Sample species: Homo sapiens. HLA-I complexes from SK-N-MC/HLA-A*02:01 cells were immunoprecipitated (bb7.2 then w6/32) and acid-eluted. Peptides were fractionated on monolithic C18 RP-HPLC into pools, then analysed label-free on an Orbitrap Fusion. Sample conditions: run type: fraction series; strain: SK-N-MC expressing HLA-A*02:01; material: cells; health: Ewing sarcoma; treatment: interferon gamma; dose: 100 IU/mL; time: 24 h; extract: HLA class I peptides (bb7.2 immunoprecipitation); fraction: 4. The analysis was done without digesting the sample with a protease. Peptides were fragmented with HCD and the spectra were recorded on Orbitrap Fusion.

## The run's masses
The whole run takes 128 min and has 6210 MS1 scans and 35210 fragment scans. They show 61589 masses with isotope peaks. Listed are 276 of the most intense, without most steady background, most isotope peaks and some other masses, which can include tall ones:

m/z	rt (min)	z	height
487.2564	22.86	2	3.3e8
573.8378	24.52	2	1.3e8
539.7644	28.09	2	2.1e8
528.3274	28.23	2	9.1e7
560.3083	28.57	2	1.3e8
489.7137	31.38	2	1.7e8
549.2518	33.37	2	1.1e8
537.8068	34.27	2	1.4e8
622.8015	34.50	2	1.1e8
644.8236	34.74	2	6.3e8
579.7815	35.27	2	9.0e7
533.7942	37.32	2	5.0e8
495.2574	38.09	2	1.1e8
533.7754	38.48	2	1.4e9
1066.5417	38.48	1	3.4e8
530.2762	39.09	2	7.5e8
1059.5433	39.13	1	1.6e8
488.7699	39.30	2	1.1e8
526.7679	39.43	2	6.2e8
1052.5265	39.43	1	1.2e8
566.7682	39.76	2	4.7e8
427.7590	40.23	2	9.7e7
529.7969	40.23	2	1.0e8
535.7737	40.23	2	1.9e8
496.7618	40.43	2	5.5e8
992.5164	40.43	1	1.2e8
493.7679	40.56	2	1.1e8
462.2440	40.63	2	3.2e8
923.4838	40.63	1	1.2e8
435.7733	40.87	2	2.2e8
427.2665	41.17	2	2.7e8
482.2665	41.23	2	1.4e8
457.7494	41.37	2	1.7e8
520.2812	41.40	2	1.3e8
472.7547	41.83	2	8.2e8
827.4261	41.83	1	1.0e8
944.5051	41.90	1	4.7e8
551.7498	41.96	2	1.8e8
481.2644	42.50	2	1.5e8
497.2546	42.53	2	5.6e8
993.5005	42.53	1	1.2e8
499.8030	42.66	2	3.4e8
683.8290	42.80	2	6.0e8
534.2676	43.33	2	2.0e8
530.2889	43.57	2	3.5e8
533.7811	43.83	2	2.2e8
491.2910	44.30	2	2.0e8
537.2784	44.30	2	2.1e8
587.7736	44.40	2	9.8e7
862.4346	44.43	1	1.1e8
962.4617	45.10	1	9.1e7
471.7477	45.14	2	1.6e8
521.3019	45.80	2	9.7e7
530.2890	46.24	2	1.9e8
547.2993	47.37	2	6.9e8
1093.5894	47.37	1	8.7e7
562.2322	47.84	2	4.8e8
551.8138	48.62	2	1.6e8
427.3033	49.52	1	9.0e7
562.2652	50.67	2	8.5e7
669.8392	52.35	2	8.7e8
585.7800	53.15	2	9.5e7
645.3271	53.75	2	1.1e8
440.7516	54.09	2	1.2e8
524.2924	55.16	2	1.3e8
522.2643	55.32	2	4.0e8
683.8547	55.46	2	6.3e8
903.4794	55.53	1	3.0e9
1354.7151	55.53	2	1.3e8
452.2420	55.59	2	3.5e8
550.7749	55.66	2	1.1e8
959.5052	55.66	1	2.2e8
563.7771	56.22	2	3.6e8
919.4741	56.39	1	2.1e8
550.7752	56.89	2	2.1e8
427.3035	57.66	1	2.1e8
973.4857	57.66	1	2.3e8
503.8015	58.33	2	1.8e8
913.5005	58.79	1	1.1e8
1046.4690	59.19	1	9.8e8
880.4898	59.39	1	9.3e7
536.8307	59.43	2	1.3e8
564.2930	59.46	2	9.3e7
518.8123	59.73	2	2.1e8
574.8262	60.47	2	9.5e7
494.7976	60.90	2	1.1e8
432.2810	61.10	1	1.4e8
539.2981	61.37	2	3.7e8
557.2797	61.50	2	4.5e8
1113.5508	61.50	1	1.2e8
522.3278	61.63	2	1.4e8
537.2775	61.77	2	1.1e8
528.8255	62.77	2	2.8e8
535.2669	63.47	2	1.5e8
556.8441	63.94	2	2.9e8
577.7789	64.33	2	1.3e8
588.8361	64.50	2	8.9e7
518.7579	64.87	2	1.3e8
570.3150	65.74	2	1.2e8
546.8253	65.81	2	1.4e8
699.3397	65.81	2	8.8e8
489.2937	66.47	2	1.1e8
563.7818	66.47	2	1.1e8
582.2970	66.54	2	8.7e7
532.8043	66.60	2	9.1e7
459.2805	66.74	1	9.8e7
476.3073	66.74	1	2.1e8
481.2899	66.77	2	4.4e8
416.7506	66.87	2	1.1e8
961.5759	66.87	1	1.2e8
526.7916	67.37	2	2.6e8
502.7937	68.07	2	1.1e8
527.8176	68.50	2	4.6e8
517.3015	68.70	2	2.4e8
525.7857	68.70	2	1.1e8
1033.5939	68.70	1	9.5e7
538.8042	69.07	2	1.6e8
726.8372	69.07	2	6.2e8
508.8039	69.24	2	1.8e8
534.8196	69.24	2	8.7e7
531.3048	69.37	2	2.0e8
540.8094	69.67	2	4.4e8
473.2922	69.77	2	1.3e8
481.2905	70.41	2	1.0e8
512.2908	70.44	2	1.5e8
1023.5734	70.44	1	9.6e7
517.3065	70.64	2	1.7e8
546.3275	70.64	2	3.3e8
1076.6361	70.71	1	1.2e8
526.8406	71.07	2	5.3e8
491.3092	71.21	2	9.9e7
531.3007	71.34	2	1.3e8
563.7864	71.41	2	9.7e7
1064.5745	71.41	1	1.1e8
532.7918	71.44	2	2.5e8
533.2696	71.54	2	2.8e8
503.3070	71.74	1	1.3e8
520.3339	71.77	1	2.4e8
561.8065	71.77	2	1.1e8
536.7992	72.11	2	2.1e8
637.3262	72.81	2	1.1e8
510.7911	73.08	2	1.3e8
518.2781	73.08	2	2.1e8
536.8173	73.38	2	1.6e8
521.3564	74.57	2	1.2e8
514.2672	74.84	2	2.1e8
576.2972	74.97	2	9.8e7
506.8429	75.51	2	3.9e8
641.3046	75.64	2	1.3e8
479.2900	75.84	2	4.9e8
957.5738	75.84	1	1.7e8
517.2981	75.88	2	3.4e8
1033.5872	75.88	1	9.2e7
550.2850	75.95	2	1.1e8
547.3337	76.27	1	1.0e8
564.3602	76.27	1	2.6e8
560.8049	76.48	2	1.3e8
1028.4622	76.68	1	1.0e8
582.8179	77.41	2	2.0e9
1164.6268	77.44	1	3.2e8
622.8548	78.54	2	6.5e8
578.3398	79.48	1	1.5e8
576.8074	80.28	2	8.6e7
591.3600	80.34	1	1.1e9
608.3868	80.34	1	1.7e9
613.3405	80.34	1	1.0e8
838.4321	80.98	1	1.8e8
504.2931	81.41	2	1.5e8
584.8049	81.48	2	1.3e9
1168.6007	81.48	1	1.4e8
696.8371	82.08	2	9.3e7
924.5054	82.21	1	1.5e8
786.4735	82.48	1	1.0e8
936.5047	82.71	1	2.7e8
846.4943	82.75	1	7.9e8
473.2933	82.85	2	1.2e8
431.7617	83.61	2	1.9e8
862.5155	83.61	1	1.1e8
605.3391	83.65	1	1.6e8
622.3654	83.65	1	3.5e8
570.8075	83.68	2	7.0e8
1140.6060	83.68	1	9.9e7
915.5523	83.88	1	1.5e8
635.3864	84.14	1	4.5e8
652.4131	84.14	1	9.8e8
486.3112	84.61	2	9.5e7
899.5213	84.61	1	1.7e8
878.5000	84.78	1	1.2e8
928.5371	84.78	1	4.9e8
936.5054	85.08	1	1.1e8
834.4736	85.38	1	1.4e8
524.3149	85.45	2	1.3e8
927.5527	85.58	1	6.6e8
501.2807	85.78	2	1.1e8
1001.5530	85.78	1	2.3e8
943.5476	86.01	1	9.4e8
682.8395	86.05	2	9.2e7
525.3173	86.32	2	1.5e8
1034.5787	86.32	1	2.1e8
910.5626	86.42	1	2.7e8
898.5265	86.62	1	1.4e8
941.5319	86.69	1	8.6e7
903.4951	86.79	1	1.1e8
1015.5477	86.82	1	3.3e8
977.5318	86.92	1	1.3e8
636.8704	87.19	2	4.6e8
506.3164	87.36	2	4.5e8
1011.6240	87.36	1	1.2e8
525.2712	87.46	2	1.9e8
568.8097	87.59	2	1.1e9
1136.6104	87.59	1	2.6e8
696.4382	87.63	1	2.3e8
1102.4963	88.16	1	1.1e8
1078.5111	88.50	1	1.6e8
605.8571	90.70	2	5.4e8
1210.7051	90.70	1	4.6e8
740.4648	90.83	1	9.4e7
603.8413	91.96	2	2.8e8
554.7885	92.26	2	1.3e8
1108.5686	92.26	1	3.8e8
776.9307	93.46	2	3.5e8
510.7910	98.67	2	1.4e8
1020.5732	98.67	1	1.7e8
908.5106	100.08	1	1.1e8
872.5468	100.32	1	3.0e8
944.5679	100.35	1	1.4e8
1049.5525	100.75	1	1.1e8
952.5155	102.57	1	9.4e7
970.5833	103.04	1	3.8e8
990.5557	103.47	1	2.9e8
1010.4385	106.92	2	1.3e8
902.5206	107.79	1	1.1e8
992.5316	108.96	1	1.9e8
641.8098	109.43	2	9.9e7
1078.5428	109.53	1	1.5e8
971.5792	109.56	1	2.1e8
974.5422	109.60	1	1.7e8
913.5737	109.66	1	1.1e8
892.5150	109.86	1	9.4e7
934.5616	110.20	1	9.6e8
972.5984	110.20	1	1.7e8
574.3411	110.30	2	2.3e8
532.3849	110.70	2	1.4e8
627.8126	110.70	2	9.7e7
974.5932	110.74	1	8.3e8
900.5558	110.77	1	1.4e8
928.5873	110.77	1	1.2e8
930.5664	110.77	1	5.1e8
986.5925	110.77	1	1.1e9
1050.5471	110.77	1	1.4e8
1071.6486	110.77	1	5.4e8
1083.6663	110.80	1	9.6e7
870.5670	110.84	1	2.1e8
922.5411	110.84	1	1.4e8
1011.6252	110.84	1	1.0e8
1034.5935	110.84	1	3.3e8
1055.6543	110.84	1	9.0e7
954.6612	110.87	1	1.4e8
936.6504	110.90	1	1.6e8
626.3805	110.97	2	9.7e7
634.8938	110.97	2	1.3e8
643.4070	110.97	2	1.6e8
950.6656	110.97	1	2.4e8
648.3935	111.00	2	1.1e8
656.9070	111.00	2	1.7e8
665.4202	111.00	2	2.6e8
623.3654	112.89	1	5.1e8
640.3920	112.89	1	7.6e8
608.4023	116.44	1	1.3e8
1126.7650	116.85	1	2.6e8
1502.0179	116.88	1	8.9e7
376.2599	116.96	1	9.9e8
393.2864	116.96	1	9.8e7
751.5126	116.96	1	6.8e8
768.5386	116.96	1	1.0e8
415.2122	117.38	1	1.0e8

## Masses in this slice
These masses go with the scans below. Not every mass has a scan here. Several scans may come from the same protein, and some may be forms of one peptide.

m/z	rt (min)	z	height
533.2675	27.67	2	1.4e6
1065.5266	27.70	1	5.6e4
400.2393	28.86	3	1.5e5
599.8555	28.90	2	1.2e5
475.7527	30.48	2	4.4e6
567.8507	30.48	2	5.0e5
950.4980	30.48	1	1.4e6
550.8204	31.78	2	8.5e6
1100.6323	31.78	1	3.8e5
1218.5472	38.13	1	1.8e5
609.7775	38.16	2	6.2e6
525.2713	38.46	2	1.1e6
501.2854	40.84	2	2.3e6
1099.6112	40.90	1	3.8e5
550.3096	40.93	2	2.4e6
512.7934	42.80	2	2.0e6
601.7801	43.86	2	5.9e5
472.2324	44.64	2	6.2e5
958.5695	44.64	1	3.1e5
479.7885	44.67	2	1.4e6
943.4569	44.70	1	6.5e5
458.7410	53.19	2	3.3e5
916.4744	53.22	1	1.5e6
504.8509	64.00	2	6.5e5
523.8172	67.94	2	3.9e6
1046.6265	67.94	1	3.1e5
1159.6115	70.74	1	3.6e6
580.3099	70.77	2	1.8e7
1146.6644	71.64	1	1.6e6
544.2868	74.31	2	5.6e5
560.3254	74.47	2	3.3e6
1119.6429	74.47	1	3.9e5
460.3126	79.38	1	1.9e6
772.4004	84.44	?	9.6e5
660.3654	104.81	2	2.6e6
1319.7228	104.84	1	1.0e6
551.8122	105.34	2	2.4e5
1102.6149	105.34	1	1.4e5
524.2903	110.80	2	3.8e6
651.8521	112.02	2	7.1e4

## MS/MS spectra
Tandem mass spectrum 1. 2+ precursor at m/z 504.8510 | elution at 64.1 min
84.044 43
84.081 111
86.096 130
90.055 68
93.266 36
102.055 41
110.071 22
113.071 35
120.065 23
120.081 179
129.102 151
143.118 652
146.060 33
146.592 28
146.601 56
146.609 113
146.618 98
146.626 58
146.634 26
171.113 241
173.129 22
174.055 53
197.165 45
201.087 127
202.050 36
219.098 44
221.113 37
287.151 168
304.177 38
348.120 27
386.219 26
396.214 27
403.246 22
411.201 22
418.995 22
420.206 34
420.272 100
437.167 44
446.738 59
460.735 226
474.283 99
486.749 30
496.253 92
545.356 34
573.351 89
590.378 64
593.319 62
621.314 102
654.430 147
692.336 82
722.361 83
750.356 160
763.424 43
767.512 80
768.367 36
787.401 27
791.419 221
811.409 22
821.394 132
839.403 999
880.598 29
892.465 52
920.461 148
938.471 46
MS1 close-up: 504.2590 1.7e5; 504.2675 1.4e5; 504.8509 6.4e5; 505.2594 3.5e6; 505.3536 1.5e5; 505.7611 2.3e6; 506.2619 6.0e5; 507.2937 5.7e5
Interpretation: KILPGVRII (strong)
Protein: Disco-interacting protein 2 homolog C (DIP2C, Q9Y2E4)
Annotation:
654.43 y6
767.51 y7
880.60 y8
84.08 K-NH3 immonium
86.10 L/I immonium

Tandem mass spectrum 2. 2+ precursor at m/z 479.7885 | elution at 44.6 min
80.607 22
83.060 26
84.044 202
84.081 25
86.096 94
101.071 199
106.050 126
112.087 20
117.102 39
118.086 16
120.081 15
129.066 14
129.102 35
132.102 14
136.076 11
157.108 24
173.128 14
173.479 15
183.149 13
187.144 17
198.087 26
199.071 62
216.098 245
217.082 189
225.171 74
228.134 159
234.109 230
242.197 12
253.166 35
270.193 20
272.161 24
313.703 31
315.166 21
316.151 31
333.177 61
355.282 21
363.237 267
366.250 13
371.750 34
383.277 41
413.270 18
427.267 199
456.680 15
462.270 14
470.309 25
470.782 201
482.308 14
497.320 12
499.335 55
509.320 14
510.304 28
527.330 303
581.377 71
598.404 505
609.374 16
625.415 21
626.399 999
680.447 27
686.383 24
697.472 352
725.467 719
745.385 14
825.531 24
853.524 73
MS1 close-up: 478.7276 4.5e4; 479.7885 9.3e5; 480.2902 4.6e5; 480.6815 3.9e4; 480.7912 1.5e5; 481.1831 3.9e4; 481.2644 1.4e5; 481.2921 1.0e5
Interpretation: RLISGVVQS (very strong)
Protein: Cullin-1 (CUL1, Q13616)
Annotation:
106.05 y1
234.11 y2
333.18 y3
270.19 b2
383.28 b3
470.31 b4
527.33 b5
626.40 b6
313.70 b6++
725.47 b7
363.24 b7++
853.52 b8
427.27 b8++
216.10 y2-H2O
217.08 y2-NH3
315.17 y3-H2O
316.15 y3-NH3
253.17 b2-NH3
366.25 b3-NH3
509.32 b5-H2O
510.30 b5-NH3
609.37 b6-NH3
242.20 a2
355.28 a3
499.34 a5
598.40 a6
697.47 a7
825.53 a8
470.78 precursor-H2O++
228.13 internal VQ
84.04 Q-NH3 immonium
86.10 L/I immonium
101.07 Q immonium
112.09 R-NH3 immonium

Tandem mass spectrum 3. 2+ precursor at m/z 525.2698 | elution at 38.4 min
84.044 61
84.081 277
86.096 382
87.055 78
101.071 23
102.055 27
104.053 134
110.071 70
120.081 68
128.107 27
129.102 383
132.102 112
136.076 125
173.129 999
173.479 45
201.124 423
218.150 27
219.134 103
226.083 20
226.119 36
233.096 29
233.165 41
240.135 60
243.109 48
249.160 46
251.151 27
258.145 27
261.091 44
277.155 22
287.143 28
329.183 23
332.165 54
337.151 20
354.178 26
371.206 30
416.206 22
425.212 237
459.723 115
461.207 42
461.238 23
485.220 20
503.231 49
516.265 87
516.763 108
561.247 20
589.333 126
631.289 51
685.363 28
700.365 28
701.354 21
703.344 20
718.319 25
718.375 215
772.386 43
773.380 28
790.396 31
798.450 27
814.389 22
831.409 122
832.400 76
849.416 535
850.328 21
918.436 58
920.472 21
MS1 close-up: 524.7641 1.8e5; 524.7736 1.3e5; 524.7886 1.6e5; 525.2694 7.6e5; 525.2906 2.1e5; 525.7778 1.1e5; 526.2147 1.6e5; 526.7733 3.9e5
Interpretation: SLMEKNQSL (very strong)
Protein: Chromosome-associated kinesin KIF4A (KIF4A, O95239) (or a close relative)
Annotation:
132.10 y1
219.13 y2
461.24 y4
589.33 y5
718.38 y6
849.42 y7
425.21 y7++
201.12 b2
332.17 b3
461.21 b4
703.34 b6
831.41 b7
416.21 b7++
918.44 b8
459.72 b8++
329.18 y3-H2O
700.37 y6-H2O
701.35 y6-NH3
173.13 a2
516.27 precursor-H2O++
233.10 internal ME-CO
240.14 internal EK-H2O
243.11 internal NQ
258.15 internal EK
261.09 internal ME
371.21 internal KNQ
503.23 internal MEKN
84.04 E-H2O immonium
84.08 K-NH3 immonium
86.10 L/I immonium
87.06 N immonium
101.07 Q immonium
102.06 E immonium
104.05 M immonium
516.76 precursor-H2O++ isotope

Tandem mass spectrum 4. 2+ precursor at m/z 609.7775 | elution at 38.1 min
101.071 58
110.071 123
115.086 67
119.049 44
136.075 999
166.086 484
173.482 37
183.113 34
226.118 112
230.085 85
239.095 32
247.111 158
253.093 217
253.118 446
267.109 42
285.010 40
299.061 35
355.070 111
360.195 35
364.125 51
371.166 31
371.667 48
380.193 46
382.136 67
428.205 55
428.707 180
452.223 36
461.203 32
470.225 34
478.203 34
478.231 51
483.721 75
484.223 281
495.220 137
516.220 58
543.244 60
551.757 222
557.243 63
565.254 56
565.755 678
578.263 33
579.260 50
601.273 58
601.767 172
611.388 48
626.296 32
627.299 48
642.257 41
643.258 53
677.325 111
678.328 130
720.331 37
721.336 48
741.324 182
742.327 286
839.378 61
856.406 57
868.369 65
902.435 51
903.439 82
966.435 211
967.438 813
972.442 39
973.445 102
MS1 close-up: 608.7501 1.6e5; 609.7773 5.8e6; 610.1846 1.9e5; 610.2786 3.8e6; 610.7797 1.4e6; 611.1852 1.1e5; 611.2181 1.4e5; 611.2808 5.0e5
Interpretation: VM(+15.99)LEHDPQYA (very strong)
Protein: Eukaryotic translation initiation factor 5B (EIF5B, O60841)
Annotation:
253.12 y2
478.23 y4
972.44 y8
247.11 b2
360.20 b3
626.30 b5
741.32 b6
371.17 b6++
966.44 b8
483.72 b8++
565.25 b9++
461.20 y4-NH3
183.11 b2-CH4SO
677.33 b6-CH4SO
902.44 b8-CH4SO
364.13 internal EHD-H2O
380.19 internal LEH
382.14 internal EHD
478.20 internal HDPQ
495.22 internal LEHD
101.07 Q immonium
110.07 H immonium
136.08 Y immonium

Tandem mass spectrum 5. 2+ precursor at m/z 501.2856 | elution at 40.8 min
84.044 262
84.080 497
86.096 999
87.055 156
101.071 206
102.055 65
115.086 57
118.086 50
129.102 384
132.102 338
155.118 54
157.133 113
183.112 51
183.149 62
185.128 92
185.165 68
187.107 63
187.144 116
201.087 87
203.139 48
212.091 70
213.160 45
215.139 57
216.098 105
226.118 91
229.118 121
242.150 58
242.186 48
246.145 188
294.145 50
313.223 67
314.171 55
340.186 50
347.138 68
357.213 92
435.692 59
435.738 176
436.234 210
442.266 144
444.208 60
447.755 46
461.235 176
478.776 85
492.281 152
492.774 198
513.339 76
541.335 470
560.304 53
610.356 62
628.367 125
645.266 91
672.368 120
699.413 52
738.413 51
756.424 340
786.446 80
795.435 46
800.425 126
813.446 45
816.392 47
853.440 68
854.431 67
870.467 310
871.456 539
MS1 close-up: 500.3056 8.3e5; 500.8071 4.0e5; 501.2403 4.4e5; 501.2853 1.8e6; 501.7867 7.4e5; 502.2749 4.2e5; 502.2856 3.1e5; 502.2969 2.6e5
Interpretation: KLAEVSQNI (very strong)
Protein: Formin-binding protein 1 (FNBP1, Q96RU3)
Annotation:
132.10 y1
246.15 y2
461.24 y4
560.30 y5
242.19 b2
313.22 b3
442.27 b4
541.34 b5
628.37 b6
756.42 b7
870.47 b8
435.74 b8++
229.12 y2-NH3
444.21 y4-NH3
610.36 b6-H2O
738.41 b7-H2O
853.44 b8-NH3
513.34 a5
492.28 precursor-H2O++
492.77 precursor-NH3++
157.13 internal LA-CO
185.13 internal LA
187.11 internal VS
201.09 internal AE
216.10 internal SQ
314.17 internal LAE
84.04 E-H2O immonium
84.08 K-NH3 immonium
86.10 L/I immonium
87.06 N immonium
101.07 Q immonium
102.06 E immonium

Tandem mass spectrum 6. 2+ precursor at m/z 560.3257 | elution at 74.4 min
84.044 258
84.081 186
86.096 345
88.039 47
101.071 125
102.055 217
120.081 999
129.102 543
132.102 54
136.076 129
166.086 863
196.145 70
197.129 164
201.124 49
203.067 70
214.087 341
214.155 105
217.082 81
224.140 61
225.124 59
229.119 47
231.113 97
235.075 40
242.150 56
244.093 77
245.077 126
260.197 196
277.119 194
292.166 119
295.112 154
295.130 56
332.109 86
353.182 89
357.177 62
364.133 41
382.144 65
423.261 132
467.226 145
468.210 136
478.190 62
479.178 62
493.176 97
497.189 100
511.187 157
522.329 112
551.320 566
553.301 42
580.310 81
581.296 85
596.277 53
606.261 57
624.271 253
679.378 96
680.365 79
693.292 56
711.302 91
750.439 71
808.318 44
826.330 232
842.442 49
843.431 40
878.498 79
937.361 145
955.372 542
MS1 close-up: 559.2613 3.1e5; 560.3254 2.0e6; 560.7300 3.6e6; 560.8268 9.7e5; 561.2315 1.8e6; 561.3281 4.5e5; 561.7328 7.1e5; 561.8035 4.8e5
Interpretation: QLQDIVYKL (very strong)
Protein: Polycomb group RING finger protein 6 (PCGF6, Q9BYE7)
Annotation:
132.10 y1
260.20 y2
423.26 y3
522.33 y4
750.44 y6
878.50 y7
242.15 b2
224.14 b2-H2O
225.12 b2-NH3
353.18 b3-NH3
467.23 b4-H2O
468.21 b4-NH3
580.31 b5-H2O
581.30 b5-NH3
679.38 b6-H2O
680.37 b6-NH3
842.44 b7-H2O
843.43 b7-NH3
101.07 a1
214.16 a2
551.32 precursor-H2O++
357.18 internal LQD
84.04 Q-NH3 immonium
84.08 K-NH3 immonium
86.10 L/I immonium
88.04 D immonium
136.08 Y immonium
Another precursor seems to contribute: FM(+15.99)SEISDEF (2+), giving y1 166.09, b2 295.11, y2 295.13, b3 382.14, y4 497.19, b4 511.19, b5 624.27, b6 711.30, b7 826.33, b8 955.37

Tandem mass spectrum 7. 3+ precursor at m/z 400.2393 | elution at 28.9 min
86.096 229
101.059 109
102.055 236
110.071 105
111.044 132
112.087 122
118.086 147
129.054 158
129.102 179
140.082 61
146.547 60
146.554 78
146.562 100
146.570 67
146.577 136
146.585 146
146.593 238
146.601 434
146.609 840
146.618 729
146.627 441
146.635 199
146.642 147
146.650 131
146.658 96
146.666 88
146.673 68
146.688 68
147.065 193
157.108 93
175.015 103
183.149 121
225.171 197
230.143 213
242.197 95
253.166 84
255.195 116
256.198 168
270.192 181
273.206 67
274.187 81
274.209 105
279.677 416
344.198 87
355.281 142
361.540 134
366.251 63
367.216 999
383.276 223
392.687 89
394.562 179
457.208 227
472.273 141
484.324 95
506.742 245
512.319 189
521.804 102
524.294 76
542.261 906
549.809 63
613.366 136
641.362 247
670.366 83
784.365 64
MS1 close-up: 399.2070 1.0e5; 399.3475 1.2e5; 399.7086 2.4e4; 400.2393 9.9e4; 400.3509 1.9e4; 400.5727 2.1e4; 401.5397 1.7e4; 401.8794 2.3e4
Interpretation: RLLEEQRRV (very strong)
Protein: Cullin-1 (CUL1, Q13616)
Annotation:
118.09 y1
274.19 y2
279.68 y4++
344.20 y5++
521.80 y8++
270.19 b2
383.28 b3
512.32 b4
641.36 b5
670.37 y5-NH3
253.17 b2-NH3
366.25 b3-NH3
242.20 a2
355.28 a3
484.32 a4
613.37 a5
394.56 precursor-NH3+++
86.10 L/I immonium
102.06 E immonium
112.09 R-NH3 immonium

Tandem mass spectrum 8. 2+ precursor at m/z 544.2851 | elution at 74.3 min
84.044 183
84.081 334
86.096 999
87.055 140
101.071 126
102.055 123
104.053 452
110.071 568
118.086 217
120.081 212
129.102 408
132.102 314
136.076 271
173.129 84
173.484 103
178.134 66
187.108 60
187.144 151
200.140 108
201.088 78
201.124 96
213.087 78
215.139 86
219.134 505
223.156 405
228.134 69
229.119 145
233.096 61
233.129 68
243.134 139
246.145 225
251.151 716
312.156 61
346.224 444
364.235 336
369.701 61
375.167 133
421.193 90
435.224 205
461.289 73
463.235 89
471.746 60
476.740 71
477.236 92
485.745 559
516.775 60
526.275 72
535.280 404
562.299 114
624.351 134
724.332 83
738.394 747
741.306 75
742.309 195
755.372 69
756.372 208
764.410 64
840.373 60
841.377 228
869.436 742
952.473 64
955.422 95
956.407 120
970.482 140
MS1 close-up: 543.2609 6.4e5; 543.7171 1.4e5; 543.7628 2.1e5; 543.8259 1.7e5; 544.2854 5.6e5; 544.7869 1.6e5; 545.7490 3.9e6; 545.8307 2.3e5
Interpretation: HLLPYNMTV (very strong)
Protein: E3 ubiquitin-protein ligase TRIP12 (TRIP12, Q14669)
Annotation:
118.09 y1
219.13 y2
724.33 y6
251.15 b2
364.24 b3
461.29 b4
624.35 b5
738.39 b6
369.70 b6++
869.44 b7
435.22 b7++
970.48 b8
485.75 b8++
201.12 y2-H2O
346.22 b3-H2O
952.47 b8-H2O
476.74 b8-H2O++
477.24 b8-NH3++
223.16 a2
535.28 precursor-H2O++
233.10 internal MT
375.17 internal PYN
86.10 L/I immonium
87.06 N immonium
104.05 M immonium
110.07 H immonium
136.08 Y immonium

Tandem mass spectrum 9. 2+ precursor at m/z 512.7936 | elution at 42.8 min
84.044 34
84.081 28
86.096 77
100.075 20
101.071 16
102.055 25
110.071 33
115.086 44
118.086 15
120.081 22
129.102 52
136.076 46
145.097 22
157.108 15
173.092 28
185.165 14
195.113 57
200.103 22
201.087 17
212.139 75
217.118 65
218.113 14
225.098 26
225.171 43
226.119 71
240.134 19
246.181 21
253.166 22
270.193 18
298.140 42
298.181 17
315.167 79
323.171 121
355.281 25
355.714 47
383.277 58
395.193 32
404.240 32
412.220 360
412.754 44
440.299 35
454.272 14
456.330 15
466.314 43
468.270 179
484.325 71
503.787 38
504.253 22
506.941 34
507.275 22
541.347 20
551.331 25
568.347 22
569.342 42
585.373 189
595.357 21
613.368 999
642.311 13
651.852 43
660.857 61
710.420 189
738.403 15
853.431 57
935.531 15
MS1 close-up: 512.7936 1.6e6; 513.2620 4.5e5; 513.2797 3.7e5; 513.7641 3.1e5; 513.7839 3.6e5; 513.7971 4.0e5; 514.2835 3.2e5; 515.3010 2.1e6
Interpretation: RLITEPPQA (very strong)
Protein: Hamartin (TSC1, Q92574)
Annotation:
218.11 y2
315.17 y3
412.22 y4
642.31 y6
270.19 b2
383.28 b3
484.33 b4
613.37 b5
710.42 b6
355.71 b6++
404.24 b7++
935.53 b8
468.27 b8++
200.10 y2-H2O
201.09 y2-NH3
298.14 y3-NH3
395.19 y4-NH3
253.17 b2-NH3
466.31 b4-H2O
595.36 b5-H2O
298.18 b5-H2O++
355.28 a3
456.33 a4
585.37 a5
503.79 precursor-H2O++
195.11 internal PP
226.12 internal PQ
323.17 internal PPQ
84.04 E-H2O immonium
86.10 L/I immonium
101.07 Q immonium
102.06 E immonium

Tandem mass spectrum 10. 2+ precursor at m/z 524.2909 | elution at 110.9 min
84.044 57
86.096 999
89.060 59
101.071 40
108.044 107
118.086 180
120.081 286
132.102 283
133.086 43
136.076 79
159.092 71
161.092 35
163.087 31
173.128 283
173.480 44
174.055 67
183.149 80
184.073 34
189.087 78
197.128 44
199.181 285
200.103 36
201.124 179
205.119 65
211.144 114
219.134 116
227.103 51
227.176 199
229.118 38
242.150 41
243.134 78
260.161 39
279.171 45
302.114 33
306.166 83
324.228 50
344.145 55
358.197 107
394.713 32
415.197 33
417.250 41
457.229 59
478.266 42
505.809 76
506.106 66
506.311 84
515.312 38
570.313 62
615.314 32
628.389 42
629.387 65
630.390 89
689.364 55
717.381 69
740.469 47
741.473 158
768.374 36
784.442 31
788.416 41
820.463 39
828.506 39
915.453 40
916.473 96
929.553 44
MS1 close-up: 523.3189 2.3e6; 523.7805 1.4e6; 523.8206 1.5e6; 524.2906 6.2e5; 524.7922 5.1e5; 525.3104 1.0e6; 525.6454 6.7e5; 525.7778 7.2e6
Interpretation: LLDDIFAQL (very strong)
Protein: Brefeldin A-inhibited guanine nucleotide-exchange protein 1 (ARFGEF1, Q9Y6D6)
Annotation:
132.10 y1
260.16 y2
478.27 y4
227.18 b2
457.23 b4
570.31 b5
717.38 b6
788.42 b7
916.47 b8
242.15 y2-H2O
243.13 y2-NH3
199.18 a2
200.10 internal AQ
201.12 internal LD-CO
229.12 internal LD
344.15 internal LDD
84.04 Q-NH3 immonium
86.10 L/I immonium
101.07 Q immonium
120.08 F immonium

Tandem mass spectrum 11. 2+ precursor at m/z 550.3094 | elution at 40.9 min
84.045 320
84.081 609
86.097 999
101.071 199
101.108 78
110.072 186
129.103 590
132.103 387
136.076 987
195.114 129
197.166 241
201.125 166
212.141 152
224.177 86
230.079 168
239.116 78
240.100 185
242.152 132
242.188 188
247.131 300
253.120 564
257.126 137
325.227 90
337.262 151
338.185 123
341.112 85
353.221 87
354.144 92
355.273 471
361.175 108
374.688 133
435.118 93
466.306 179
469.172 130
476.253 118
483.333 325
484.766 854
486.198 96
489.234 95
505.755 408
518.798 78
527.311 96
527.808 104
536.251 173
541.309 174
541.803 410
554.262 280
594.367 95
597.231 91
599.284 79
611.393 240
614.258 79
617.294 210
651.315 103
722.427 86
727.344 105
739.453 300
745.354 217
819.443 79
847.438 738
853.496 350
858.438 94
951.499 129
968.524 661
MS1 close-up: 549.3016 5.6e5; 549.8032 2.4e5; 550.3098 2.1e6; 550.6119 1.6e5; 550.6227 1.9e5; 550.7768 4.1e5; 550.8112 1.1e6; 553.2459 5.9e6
Interpretation: KLLQQQNDI (very strong)
Protein: E3 ubiquitin-protein ligase TRIM33 (TRIM33, Q9UPN9)
Annotation:
132.10 y1
247.13 y2
361.18 y3
489.23 y4
617.29 y5
745.35 y6
858.44 y7
242.19 b2
355.27 b3
483.33 b4
611.39 b5
739.45 b6
853.50 b7
968.52 b8
484.77 b8++
599.28 y5-H2O
727.34 y6-H2O
224.18 b2-H2O
337.26 b3-H2O
466.31 b4-NH3
594.37 b5-NH3
722.43 b6-NH3
951.50 b8-NH3
476.25 b8-NH3++
101.11 a1
541.31 precursor-H2O++
541.80 precursor-NH3++
230.08 internal ND
242.15 internal LQ
257.13 internal QQ
486.20 internal QQND
84.05 Q-NH3 immonium
84.08 K-NH3 immonium
86.10 L/I immonium
101.07 Q immonium
Another precursor seems to contribute: SLHSEPPVYA (2+), giving b2 201.13, y2 253.12, b3 338.19, b5 554.26, b6 651.32, b8 847.44

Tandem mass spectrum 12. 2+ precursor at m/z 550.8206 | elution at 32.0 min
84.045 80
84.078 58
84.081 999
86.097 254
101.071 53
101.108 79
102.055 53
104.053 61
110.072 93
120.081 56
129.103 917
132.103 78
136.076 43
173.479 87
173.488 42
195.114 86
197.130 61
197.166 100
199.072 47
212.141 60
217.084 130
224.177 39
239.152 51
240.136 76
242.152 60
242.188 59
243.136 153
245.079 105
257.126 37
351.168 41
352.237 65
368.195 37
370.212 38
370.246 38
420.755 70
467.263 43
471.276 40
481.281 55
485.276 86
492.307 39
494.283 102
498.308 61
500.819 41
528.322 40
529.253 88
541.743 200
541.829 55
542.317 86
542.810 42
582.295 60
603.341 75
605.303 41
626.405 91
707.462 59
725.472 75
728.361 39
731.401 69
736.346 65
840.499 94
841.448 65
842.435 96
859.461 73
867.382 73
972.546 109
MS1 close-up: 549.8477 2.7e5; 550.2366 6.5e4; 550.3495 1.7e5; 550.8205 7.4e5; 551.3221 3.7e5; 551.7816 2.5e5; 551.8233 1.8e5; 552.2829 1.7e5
Interpretation: KLQQKVDEL (very strong)
Protein: Formin-binding protein 1 (FNBP1, Q96RU3)
Annotation:
132.10 y1
603.34 y5
731.40 y6
859.46 y7
972.55 y8
242.19 b2
370.25 b3
498.31 b4
626.41 b5
725.47 b6
840.50 b7
420.76 b7++
485.28 b8++
243.14 y2-H2O
841.45 y7-H2O
842.44 y7-NH3
224.18 b2-H2O
352.24 b3-H2O
481.28 b4-NH3
707.46 b6-H2O
101.11 a1
542.32 precursor-NH3++
370.21 internal LQQ
84.05 E-H2O immonium
84.08 K-NH3 immonium
86.10 L/I immonium
101.07 Q immonium
102.06 E immonium

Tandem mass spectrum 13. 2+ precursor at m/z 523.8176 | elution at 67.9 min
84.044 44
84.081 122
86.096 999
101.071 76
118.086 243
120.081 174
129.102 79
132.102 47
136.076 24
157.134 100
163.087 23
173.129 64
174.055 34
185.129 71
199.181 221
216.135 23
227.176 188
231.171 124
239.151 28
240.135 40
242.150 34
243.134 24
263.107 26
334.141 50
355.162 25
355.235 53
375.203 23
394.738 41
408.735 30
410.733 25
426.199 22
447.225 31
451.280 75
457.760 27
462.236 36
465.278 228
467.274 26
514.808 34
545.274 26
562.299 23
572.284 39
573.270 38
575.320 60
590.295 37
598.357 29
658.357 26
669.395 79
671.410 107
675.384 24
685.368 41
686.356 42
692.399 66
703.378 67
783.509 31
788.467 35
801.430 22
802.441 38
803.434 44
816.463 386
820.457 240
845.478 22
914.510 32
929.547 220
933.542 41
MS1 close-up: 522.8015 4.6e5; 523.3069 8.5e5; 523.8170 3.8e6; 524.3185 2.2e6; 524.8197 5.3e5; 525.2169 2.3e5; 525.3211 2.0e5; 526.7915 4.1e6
Interpretation: ILQKDAFLV (very strong)
Protein: Brefeldin A-inhibited guanine nucleotide-exchange protein 1 (ARFGEF1, Q9Y6D6)
Annotation:
118.09 y1
231.17 y2
692.40 y6
820.46 y7
410.73 y7++
933.54 y8
467.27 y8++
227.18 b2
355.24 b3
598.36 b5
669.40 b6
816.46 b7
408.74 b7++
929.55 b8
465.28 b8++
802.44 y7-H2O
803.43 y7-NH3
199.18 a2
788.47 a7
514.81 precursor-H2O++
242.15 internal LQ
334.14 internal DAF
447.23 internal DAFL
462.24 internal KDAF
84.04 Q-NH3 immonium
84.08 K-NH3 immonium
86.10 L/I immonium
101.07 Q immonium
120.08 F immonium

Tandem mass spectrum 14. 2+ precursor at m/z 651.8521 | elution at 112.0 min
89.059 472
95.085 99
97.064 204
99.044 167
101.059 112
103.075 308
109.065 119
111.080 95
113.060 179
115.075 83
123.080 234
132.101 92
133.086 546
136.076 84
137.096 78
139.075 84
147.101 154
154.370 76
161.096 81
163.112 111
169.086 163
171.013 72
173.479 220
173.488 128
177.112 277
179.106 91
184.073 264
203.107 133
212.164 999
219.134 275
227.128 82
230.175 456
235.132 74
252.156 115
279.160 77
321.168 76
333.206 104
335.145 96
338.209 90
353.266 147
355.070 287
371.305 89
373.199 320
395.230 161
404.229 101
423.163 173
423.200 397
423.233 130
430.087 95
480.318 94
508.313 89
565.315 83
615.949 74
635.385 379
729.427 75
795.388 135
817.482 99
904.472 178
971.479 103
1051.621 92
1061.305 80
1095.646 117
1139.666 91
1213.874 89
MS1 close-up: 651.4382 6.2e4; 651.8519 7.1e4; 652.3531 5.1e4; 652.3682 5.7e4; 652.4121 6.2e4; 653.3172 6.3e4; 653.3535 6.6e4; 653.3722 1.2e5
Interpretation: (-17.03)-QLIGIQDGYLSL (strong)
Protein: Eukaryotic translation initiation factor 5A-1 (EIF5A, P63241) (or a close relative)
Annotation:
132.10 y1
219.13 y2
795.39 y7
338.21 b3
395.23 b4
508.31 b5
971.48 b9
480.32 a5
136.08 Y immonium

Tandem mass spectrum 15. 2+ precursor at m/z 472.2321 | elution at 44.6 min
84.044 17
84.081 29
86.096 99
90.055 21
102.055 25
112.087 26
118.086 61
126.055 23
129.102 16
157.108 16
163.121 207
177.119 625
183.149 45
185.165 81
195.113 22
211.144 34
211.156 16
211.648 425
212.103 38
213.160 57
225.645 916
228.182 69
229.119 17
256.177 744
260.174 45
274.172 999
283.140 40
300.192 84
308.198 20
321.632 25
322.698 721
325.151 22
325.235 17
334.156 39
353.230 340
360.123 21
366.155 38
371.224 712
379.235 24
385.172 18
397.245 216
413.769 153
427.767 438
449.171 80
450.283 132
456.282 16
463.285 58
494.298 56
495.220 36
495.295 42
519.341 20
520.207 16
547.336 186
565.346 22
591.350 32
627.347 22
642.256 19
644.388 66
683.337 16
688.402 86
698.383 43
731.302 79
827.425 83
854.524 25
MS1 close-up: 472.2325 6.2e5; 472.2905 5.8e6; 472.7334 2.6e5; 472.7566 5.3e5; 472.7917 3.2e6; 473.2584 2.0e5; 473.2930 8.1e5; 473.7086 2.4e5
Interpretation: VLPNAPDM(+15.99)A (strong)
Protein: ADP-ribosylation factor GTPase-activating protein 3 (ARFGAP3, Q9NP61)
Annotation:
90.06 y1
449.17 y4
520.21 y5
731.30 y7
213.16 b2
495.30 b5
385.17 y4-CH4SO
185.17 a2
86.10 L/I immonium
Another precursor seems to contribute: RVPPPPPIA (2+), giving b2 256.18, y3 300.19, b3 353.23, y4 397.25, b4 450.28, y5 494.30, b5 547.34, y6 591.35, b6 644.39, y7 688.40, b8 854.52

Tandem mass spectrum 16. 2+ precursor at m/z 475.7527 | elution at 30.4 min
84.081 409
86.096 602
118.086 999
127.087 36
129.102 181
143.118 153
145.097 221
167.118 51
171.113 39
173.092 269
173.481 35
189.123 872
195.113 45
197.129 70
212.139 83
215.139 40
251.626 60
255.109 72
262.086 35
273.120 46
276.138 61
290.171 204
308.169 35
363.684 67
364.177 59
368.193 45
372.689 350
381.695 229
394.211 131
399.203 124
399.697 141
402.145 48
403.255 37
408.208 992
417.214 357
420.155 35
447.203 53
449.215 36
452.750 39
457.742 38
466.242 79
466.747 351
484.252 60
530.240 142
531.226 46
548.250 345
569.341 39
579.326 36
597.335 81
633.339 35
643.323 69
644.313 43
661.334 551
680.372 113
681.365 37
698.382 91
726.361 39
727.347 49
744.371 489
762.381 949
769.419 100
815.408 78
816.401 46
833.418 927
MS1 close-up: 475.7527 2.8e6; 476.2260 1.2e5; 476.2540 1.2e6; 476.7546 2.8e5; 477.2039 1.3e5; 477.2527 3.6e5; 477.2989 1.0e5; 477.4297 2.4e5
Interpretation: KM(+15.99)NGTLTAV (very strong)
Protein: Saccharopine dehydrogenase-like oxidoreductase (SCCPDH, Q8NBX0)
Annotation:
118.09 y1
189.12 y2
290.17 y3
403.26 y4
276.14 b2
447.20 b4
548.25 b5
661.33 b6
762.38 b7
381.70 b7++
833.42 b8
417.21 b8++
171.11 y2-H2O
212.14 b2-CH4SO
484.25 b5-CH4SO
530.24 b5-H2O
531.23 b5-NH3
597.34 b6-CH4SO
643.32 b6-H2O
644.31 b6-NH3
698.38 b7-CH4SO
744.37 b7-H2O
372.69 b7-H2O++
769.42 b8-CH4SO
815.41 b8-H2O
408.21 b8-H2O++
633.34 a6
466.75 precursor-H2O++
145.10 internal TA-CO
173.09 internal TA
197.13 internal TL-H2O
215.14 internal TL
255.11 internal NGT-H2O
262.09 internal M(+15.99)N
273.12 internal NGT
420.16 internal M(+15.99)NGT
84.08 K-NH3 immonium
86.10 L/I immonium

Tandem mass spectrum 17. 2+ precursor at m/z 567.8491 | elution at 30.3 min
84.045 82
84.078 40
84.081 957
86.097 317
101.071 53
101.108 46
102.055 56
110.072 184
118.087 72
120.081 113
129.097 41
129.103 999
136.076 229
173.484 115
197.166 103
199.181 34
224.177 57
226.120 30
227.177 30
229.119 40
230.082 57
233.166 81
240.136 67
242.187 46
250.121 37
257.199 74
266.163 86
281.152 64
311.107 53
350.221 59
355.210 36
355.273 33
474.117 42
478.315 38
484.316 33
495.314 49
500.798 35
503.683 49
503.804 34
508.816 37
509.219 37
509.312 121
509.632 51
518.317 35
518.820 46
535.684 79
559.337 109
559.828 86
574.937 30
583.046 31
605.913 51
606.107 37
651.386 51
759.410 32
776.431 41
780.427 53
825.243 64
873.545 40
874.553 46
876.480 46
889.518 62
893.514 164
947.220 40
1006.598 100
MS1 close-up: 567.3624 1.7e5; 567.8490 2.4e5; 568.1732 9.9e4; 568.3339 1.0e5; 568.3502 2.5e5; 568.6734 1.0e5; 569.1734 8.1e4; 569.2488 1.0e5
Interpretation: KLLEKKNYV (very strong)
Protein: E3 ubiquitin-protein ligase TRIM33 (TRIM33, Q9UPN9)
Annotation:
118.09 y1
281.15 y2
651.39 y5
780.43 y6
893.51 y7
1006.60 y8
503.80 y8++
242.19 b2
355.27 b3
484.32 b4
509.31 b8++
876.48 y7-NH3
224.18 b2-H2O
500.80 b8-NH3++
101.11 a1
559.34 precursor-NH3++
84.05 E-H2O immonium
84.08 K-NH3 immonium
86.10 L/I immonium
102.06 E immonium
136.08 Y immonium

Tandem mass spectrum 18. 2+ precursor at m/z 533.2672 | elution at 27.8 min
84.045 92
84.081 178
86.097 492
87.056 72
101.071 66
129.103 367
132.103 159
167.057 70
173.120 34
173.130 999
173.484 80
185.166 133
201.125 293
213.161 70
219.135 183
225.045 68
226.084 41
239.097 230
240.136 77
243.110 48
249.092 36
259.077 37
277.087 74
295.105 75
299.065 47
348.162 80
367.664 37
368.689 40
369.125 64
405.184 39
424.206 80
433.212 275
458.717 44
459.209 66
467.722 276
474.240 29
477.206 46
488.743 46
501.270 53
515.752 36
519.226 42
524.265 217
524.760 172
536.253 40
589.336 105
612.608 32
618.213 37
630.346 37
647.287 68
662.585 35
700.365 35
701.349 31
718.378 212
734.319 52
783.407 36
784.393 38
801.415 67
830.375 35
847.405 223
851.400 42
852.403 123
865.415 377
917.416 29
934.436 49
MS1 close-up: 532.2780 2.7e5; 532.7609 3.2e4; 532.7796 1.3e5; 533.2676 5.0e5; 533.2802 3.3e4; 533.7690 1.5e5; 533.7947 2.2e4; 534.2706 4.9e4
Against scan 3, this peptide measures about 15.99 Da heavier. Recurring here: that scan's b2, y1, y2, y5 and y6. Shifted by that mass, divided by the ion's charge: scan 3's b3 to 348.16, b4 to 477.21, b7 to 847.41, b7++ to 424.21, b8 to 934.44.
Interpretation: SLM(+15.99)EKNQSL (very strong)
Protein: Chromosome-associated kinesin KIF4A (KIF4A, O95239) (or a close relative)
Annotation:
132.10 y1
219.14 y2
589.34 y5
718.38 y6
865.42 y7
433.21 y7++
201.13 b2
348.16 b3
477.21 b4
847.41 b7
424.21 b7++
934.44 b8
467.72 b8++
700.37 y6-H2O
701.35 y6-NH3
801.42 y7-CH4SO
783.41 b7-CH4SO
830.38 b7-NH3
917.42 b8-NH3
458.72 b8-H2O++
459.21 b8-NH3++
173.13 a2
501.27 precursor-CH4SO++
524.27 precursor-H2O++
524.76 precursor-NH3++
243.11 internal NQ
249.09 internal M(+15.99)E-CO
259.08 internal M(+15.99)E-H2O
277.09 internal M(+15.99)E
405.18 internal M(+15.99)EK
519.23 internal M(+15.99)EKN
84.05 E-H2O immonium
84.08 K-NH3 immonium
86.10 L/I immonium
87.06 N immonium
101.07 Q immonium

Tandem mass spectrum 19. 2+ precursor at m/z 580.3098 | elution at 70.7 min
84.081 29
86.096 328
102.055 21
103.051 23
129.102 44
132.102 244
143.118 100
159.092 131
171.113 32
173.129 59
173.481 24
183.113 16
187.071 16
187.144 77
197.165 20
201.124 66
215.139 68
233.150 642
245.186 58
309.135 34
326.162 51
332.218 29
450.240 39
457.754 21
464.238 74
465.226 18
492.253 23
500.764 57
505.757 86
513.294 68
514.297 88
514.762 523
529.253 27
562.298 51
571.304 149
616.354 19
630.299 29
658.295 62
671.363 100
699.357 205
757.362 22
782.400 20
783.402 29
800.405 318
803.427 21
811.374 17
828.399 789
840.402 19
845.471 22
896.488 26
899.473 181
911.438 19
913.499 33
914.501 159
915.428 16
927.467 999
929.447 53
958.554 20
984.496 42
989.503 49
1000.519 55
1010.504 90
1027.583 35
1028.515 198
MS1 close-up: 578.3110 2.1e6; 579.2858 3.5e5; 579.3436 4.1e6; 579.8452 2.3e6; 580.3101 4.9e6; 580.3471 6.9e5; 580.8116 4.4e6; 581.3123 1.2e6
Interpretation: GLWRGEEVTL (very strong)
Protein: E3 ubiquitin-protein ligase TRIP12 (TRIP12, Q14669)
Annotation:
132.10 y1
233.15 y2
332.22 y3
803.43 y7
989.50 y8
171.11 b2
513.29 b4
699.36 b6
828.40 b7
927.47 b8
464.24 b8++
1028.52 b9
514.76 b9++
215.14 y2-H2O
811.37 b7-NH3
1010.50 b9-H2O
505.76 b9-H2O++
143.12 a2
671.36 a6
800.41 a7
899.47 a8
1000.52 a9
571.30 precursor-H2O++
173.13 internal VT-CO
183.11 internal VT-H2O
187.07 internal GE
201.12 internal VT
529.25 internal WRGE
86.10 L/I immonium
102.06 E immonium
159.09 W immonium

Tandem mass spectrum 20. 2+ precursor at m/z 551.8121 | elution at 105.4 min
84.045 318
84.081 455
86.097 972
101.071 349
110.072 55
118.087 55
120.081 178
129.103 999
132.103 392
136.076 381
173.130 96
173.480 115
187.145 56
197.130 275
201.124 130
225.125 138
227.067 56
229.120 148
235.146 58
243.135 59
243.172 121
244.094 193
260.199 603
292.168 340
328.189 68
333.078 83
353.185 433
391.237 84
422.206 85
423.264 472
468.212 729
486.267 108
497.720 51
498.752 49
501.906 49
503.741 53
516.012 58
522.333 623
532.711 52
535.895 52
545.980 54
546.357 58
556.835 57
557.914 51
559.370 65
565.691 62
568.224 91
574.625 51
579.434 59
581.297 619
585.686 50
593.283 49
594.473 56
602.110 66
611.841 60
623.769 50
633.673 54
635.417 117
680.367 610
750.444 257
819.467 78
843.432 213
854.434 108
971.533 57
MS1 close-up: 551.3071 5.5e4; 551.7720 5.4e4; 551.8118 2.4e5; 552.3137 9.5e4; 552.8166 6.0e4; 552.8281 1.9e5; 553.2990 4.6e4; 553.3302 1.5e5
Relative to scan 6, the neutral mass is about 17.03 Da lighter. The peaks in common include that scan's y1, y2, y3, y4 and y6. Shifted by that mass: scan 6's b2 to 225.13.
Interpretation: (-17.03)-QLQDIVYKL (very strong)
Protein: Polycomb group RING finger protein 6 (PCGF6, Q9BYE7)
Annotation:
132.10 y1
260.20 y2
423.26 y3
522.33 y4
635.42 y5
750.44 y6
225.13 b2
353.19 b3
468.21 b4
581.30 b5
680.37 b6
843.43 b7
971.53 b8
486.27 b8++
243.17 y2-NH3
84.05 a1
197.13 a2
201.12 internal DI-CO
229.12 internal DI
244.09 internal QD
292.17 internal YK
328.19 internal DIV
391.24 internal VYK
84.08 K-NH3 immonium
86.10 L/I immonium
101.07 Q immonium
136.08 Y immonium

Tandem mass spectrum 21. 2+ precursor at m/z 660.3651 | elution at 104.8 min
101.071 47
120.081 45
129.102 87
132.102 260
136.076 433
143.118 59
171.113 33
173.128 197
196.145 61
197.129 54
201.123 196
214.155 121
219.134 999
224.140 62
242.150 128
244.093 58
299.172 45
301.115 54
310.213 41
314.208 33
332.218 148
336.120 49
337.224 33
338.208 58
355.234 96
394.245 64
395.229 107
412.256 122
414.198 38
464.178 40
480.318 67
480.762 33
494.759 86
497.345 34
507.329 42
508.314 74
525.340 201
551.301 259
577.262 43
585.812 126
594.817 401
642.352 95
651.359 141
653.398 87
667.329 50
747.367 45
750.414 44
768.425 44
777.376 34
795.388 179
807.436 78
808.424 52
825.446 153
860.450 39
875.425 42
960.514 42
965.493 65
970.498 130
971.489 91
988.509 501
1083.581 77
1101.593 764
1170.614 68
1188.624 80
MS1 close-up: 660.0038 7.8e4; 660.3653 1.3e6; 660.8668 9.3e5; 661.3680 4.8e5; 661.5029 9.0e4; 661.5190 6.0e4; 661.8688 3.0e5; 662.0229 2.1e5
Compared with scan 14, the neutral mass is about 17.03 Da heavier. The peaks in common include that scan's y1, y2 and y7. Moved by the same mass: scan 14's b3 to 355.23, b4 to 412.26, b5 to 525.34, b9 to 988.51.
Interpretation: QLIGIQDGYLSL (very strong)
Protein: Eukaryotic translation initiation factor 5A-1 (EIF5A, P63241) (or a close relative)
Annotation:
132.10 y1
219.13 y2
332.22 y3
667.33 y6
795.39 y7
965.49 y9
242.15 b2
355.23 b3
412.26 b4
525.34 b5
653.40 b6
768.43 b7
825.45 b8
988.51 b9
1101.59 b10
1188.62 b11
201.12 y2-H2O
314.21 y3-H2O
777.38 y7-H2O
224.14 b2-H2O
337.22 b3-H2O
338.21 b3-NH3
394.25 b4-H2O
395.23 b4-NH3
507.33 b5-H2O
508.31 b5-NH3
750.41 b7-H2O
807.44 b8-H2O
808.42 b8-NH3
970.50 b9-H2O
971.49 b9-NH3
1083.58 b10-H2O
1170.61 b11-H2O
101.07 a1
214.16 a2
497.35 a5
960.51 a9
651.36 precursor-H2O++
143.12 internal IG-CO
171.11 internal IG
244.09 internal QD
299.17 internal GIQ
301.12 internal QDG
336.12 internal DGY
414.20 internal GIQD
464.18 internal QDGY
136.08 Y immonium

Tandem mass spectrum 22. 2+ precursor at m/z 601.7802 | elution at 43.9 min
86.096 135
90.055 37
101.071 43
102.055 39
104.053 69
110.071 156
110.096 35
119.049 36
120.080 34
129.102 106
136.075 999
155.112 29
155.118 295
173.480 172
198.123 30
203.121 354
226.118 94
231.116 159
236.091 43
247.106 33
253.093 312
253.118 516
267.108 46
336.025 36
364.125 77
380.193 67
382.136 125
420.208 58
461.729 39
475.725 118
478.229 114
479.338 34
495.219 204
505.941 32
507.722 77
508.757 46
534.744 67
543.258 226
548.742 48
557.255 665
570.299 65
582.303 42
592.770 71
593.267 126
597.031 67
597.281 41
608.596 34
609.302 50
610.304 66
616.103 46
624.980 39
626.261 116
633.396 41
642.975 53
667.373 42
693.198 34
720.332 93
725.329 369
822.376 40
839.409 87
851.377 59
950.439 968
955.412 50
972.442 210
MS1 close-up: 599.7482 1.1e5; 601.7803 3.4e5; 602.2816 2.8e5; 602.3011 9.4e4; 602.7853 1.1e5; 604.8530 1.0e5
Relative to scan 4, this peptide measures about 15.99 Da lighter. Recurring here: scan 4's y2, y4 and y8. Shifted by that mass, divided by the ion's charge: that scan's b2 to 231.12, b5 to 610.30, b6 to 725.33, b8 to 950.44, b8++ to 475.73.
Interpretation: VMLEHDPQYA (very strong)
Protein: Eukaryotic translation initiation factor 5B (EIF5B, O60841)
Annotation:
90.06 y1
253.12 y2
478.23 y4
972.44 y8
231.12 b2
610.30 b5
725.33 b6
822.38 b7
950.44 b8
475.73 b8++
557.26 b9++
955.41 y8-NH3
548.74 b9-NH3++
203.12 a2
582.30 a5
592.77 precursor-H2O++
198.12 internal PQ-CO
226.12 internal PQ
253.09 internal HD
267.11 internal EH
364.13 internal EHD-H2O
380.19 internal LEH
382.14 internal EHD
495.22 internal LEHD
86.10 L/I immonium
101.07 Q immonium
102.06 E immonium
104.05 M immonium
110.07 H immonium
136.08 Y immonium

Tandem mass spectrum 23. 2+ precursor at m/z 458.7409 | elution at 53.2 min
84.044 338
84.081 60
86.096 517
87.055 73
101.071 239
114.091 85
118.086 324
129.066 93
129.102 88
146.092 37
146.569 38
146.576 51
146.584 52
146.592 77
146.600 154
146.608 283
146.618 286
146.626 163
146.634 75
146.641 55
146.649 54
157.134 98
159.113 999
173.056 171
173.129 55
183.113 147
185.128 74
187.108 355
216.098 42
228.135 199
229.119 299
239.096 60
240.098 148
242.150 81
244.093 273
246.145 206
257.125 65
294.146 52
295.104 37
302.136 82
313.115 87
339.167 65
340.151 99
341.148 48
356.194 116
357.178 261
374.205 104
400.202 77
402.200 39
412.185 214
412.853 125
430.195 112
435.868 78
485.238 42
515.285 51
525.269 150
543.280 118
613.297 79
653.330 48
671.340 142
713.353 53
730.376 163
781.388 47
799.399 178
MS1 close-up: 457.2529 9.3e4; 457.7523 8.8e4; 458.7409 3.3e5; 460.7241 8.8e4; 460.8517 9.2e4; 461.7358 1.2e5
Interpretation: SVDGAIQQV (very strong)
Protein: GA-binding protein subunit beta-1 (GABPB1, Q06547)
Annotation:
118.09 y1
246.15 y2
374.21 y3
730.38 y7
187.11 b2
302.14 b3
430.20 b5
543.28 b6
671.34 b7
799.40 b8
228.14 y2-H2O
229.12 y2-NH3
356.19 y3-H2O
357.18 y3-NH3
713.35 y7-NH3
341.15 b4-H2O
412.19 b5-H2O
525.27 b6-H2O
653.33 b7-H2O
781.39 b8-H2O
159.11 a2
402.20 a5
515.29 a6
129.07 internal GA
157.13 internal AI-CO
173.06 internal DG
185.13 internal AI
242.15 internal IQ
244.09 internal DGA
257.13 internal QQ
84.04 Q-NH3 immonium
86.10 L/I immonium
101.07 Q immonium

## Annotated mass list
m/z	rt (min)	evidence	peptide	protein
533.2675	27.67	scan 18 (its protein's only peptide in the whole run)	SLM(+15.99)EKNQSL	KIF4A (or a close relative) (rests on one peptide)
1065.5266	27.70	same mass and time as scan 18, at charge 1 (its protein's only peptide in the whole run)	SLM(+15.99)EKNQSL	KIF4A (or a close relative) (rests on one peptide)
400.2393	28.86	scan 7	RLLEEQRRV	CUL1
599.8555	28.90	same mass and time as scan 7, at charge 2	RLLEEQRRV	CUL1
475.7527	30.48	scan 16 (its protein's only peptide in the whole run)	KM(+15.99)NGTLTAV	SCCPDH (rests on one peptide)
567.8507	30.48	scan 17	KLLEKKNYV	TRIM33
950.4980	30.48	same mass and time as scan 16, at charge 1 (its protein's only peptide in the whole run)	KM(+15.99)NGTLTAV	SCCPDH (rests on one peptide)
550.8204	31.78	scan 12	KLQQKVDEL	FNBP1
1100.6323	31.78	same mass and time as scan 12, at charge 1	KLQQKVDEL	FNBP1
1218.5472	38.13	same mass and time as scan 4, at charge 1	VM(+15.99)LEHDPQYA	EIF5B
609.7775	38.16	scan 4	VM(+15.99)LEHDPQYA	EIF5B
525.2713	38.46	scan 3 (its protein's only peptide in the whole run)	SLMEKNQSL	KIF4A (or a close relative) (rests on one peptide)
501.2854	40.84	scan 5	KLAEVSQNI	FNBP1
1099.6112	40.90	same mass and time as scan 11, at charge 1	KLLQQQNDI	TRIM33
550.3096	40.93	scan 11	KLLQQQNDI	TRIM33
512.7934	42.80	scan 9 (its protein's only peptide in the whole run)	RLITEPPQA	TSC1 (rests on one peptide)
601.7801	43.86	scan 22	VMLEHDPQYA	EIF5B
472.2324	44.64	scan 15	VLPNAPDM(+15.99)A	ARFGAP3
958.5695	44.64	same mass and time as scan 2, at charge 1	RLISGVVQS	CUL1
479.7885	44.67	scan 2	RLISGVVQS	CUL1
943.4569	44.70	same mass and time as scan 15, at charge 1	VLPNAPDM(+15.99)A	ARFGAP3
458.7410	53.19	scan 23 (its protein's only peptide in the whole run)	SVDGAIQQV	GABPB1 (rests on one peptide)
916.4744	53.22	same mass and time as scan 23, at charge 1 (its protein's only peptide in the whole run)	SVDGAIQQV	GABPB1 (rests on one peptide)
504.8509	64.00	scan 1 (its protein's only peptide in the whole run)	KILPGVRII	DIP2C (rests on one peptide)
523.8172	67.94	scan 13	ILQKDAFLV	ARFGEF1
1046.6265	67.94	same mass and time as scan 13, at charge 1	ILQKDAFLV	ARFGEF1
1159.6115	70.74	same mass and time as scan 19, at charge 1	GLWRGEEVTL	TRIP12
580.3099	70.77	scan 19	GLWRGEEVTL	TRIP12
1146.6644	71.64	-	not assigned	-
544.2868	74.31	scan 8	HLLPYNMTV	TRIP12
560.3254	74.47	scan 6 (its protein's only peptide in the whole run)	QLQDIVYKL	PCGF6 (rests on one peptide)
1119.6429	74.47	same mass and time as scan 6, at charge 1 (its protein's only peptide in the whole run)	QLQDIVYKL	PCGF6 (rests on one peptide)
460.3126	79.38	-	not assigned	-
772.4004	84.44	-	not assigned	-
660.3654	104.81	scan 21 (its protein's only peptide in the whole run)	QLIGIQDGYLSL	EIF5A (or a close relative) (rests on one peptide)
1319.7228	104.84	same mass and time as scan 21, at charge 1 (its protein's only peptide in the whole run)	QLIGIQDGYLSL	EIF5A (or a close relative) (rests on one peptide)
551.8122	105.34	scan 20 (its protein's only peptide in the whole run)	(-17.03)-QLQDIVYKL	PCGF6 (rests on one peptide)
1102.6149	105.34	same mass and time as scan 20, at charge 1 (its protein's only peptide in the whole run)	(-17.03)-QLQDIVYKL	PCGF6 (rests on one peptide)
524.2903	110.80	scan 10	LLDDIFAQL	ARFGEF1
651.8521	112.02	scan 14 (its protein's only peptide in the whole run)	(-17.03)-QLIGIQDGYLSL	EIF5A (or a close relative) (rests on one peptide)

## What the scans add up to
- Scans 2 and 7: 2 peptides of Cullin-1 (CUL1, Q13616). These scans cover residues 199-207 and 267-275 of its 776 residues.
- Scans 5 and 12: 2 peptides of Formin-binding protein 1 (FNBP1, Q96RU3). These scans cover residues 413-421 and 457-465 of its 617 residues.
- Scans 8 and 19: 2 peptides of E3 ubiquitin-protein ligase TRIP12 (TRIP12, Q14669). These scans cover residues 1351-1359 and 1648-1657 of its 1992 residues.
- Scans 10 and 13: 2 peptides of Brefeldin A-inhibited guanine nucleotide-exchange protein 1 (ARFGEF1, Q9Y6D6). These scans cover residues 418-426 and 1477-1485 of its 1849 residues.
- Scans 11 and 17: 2 peptides of E3 ubiquitin-protein ligase TRIM33 (TRIM33, Q9UPN9). These scans cover residues 329-337 and 394-402 of its 1127 residues.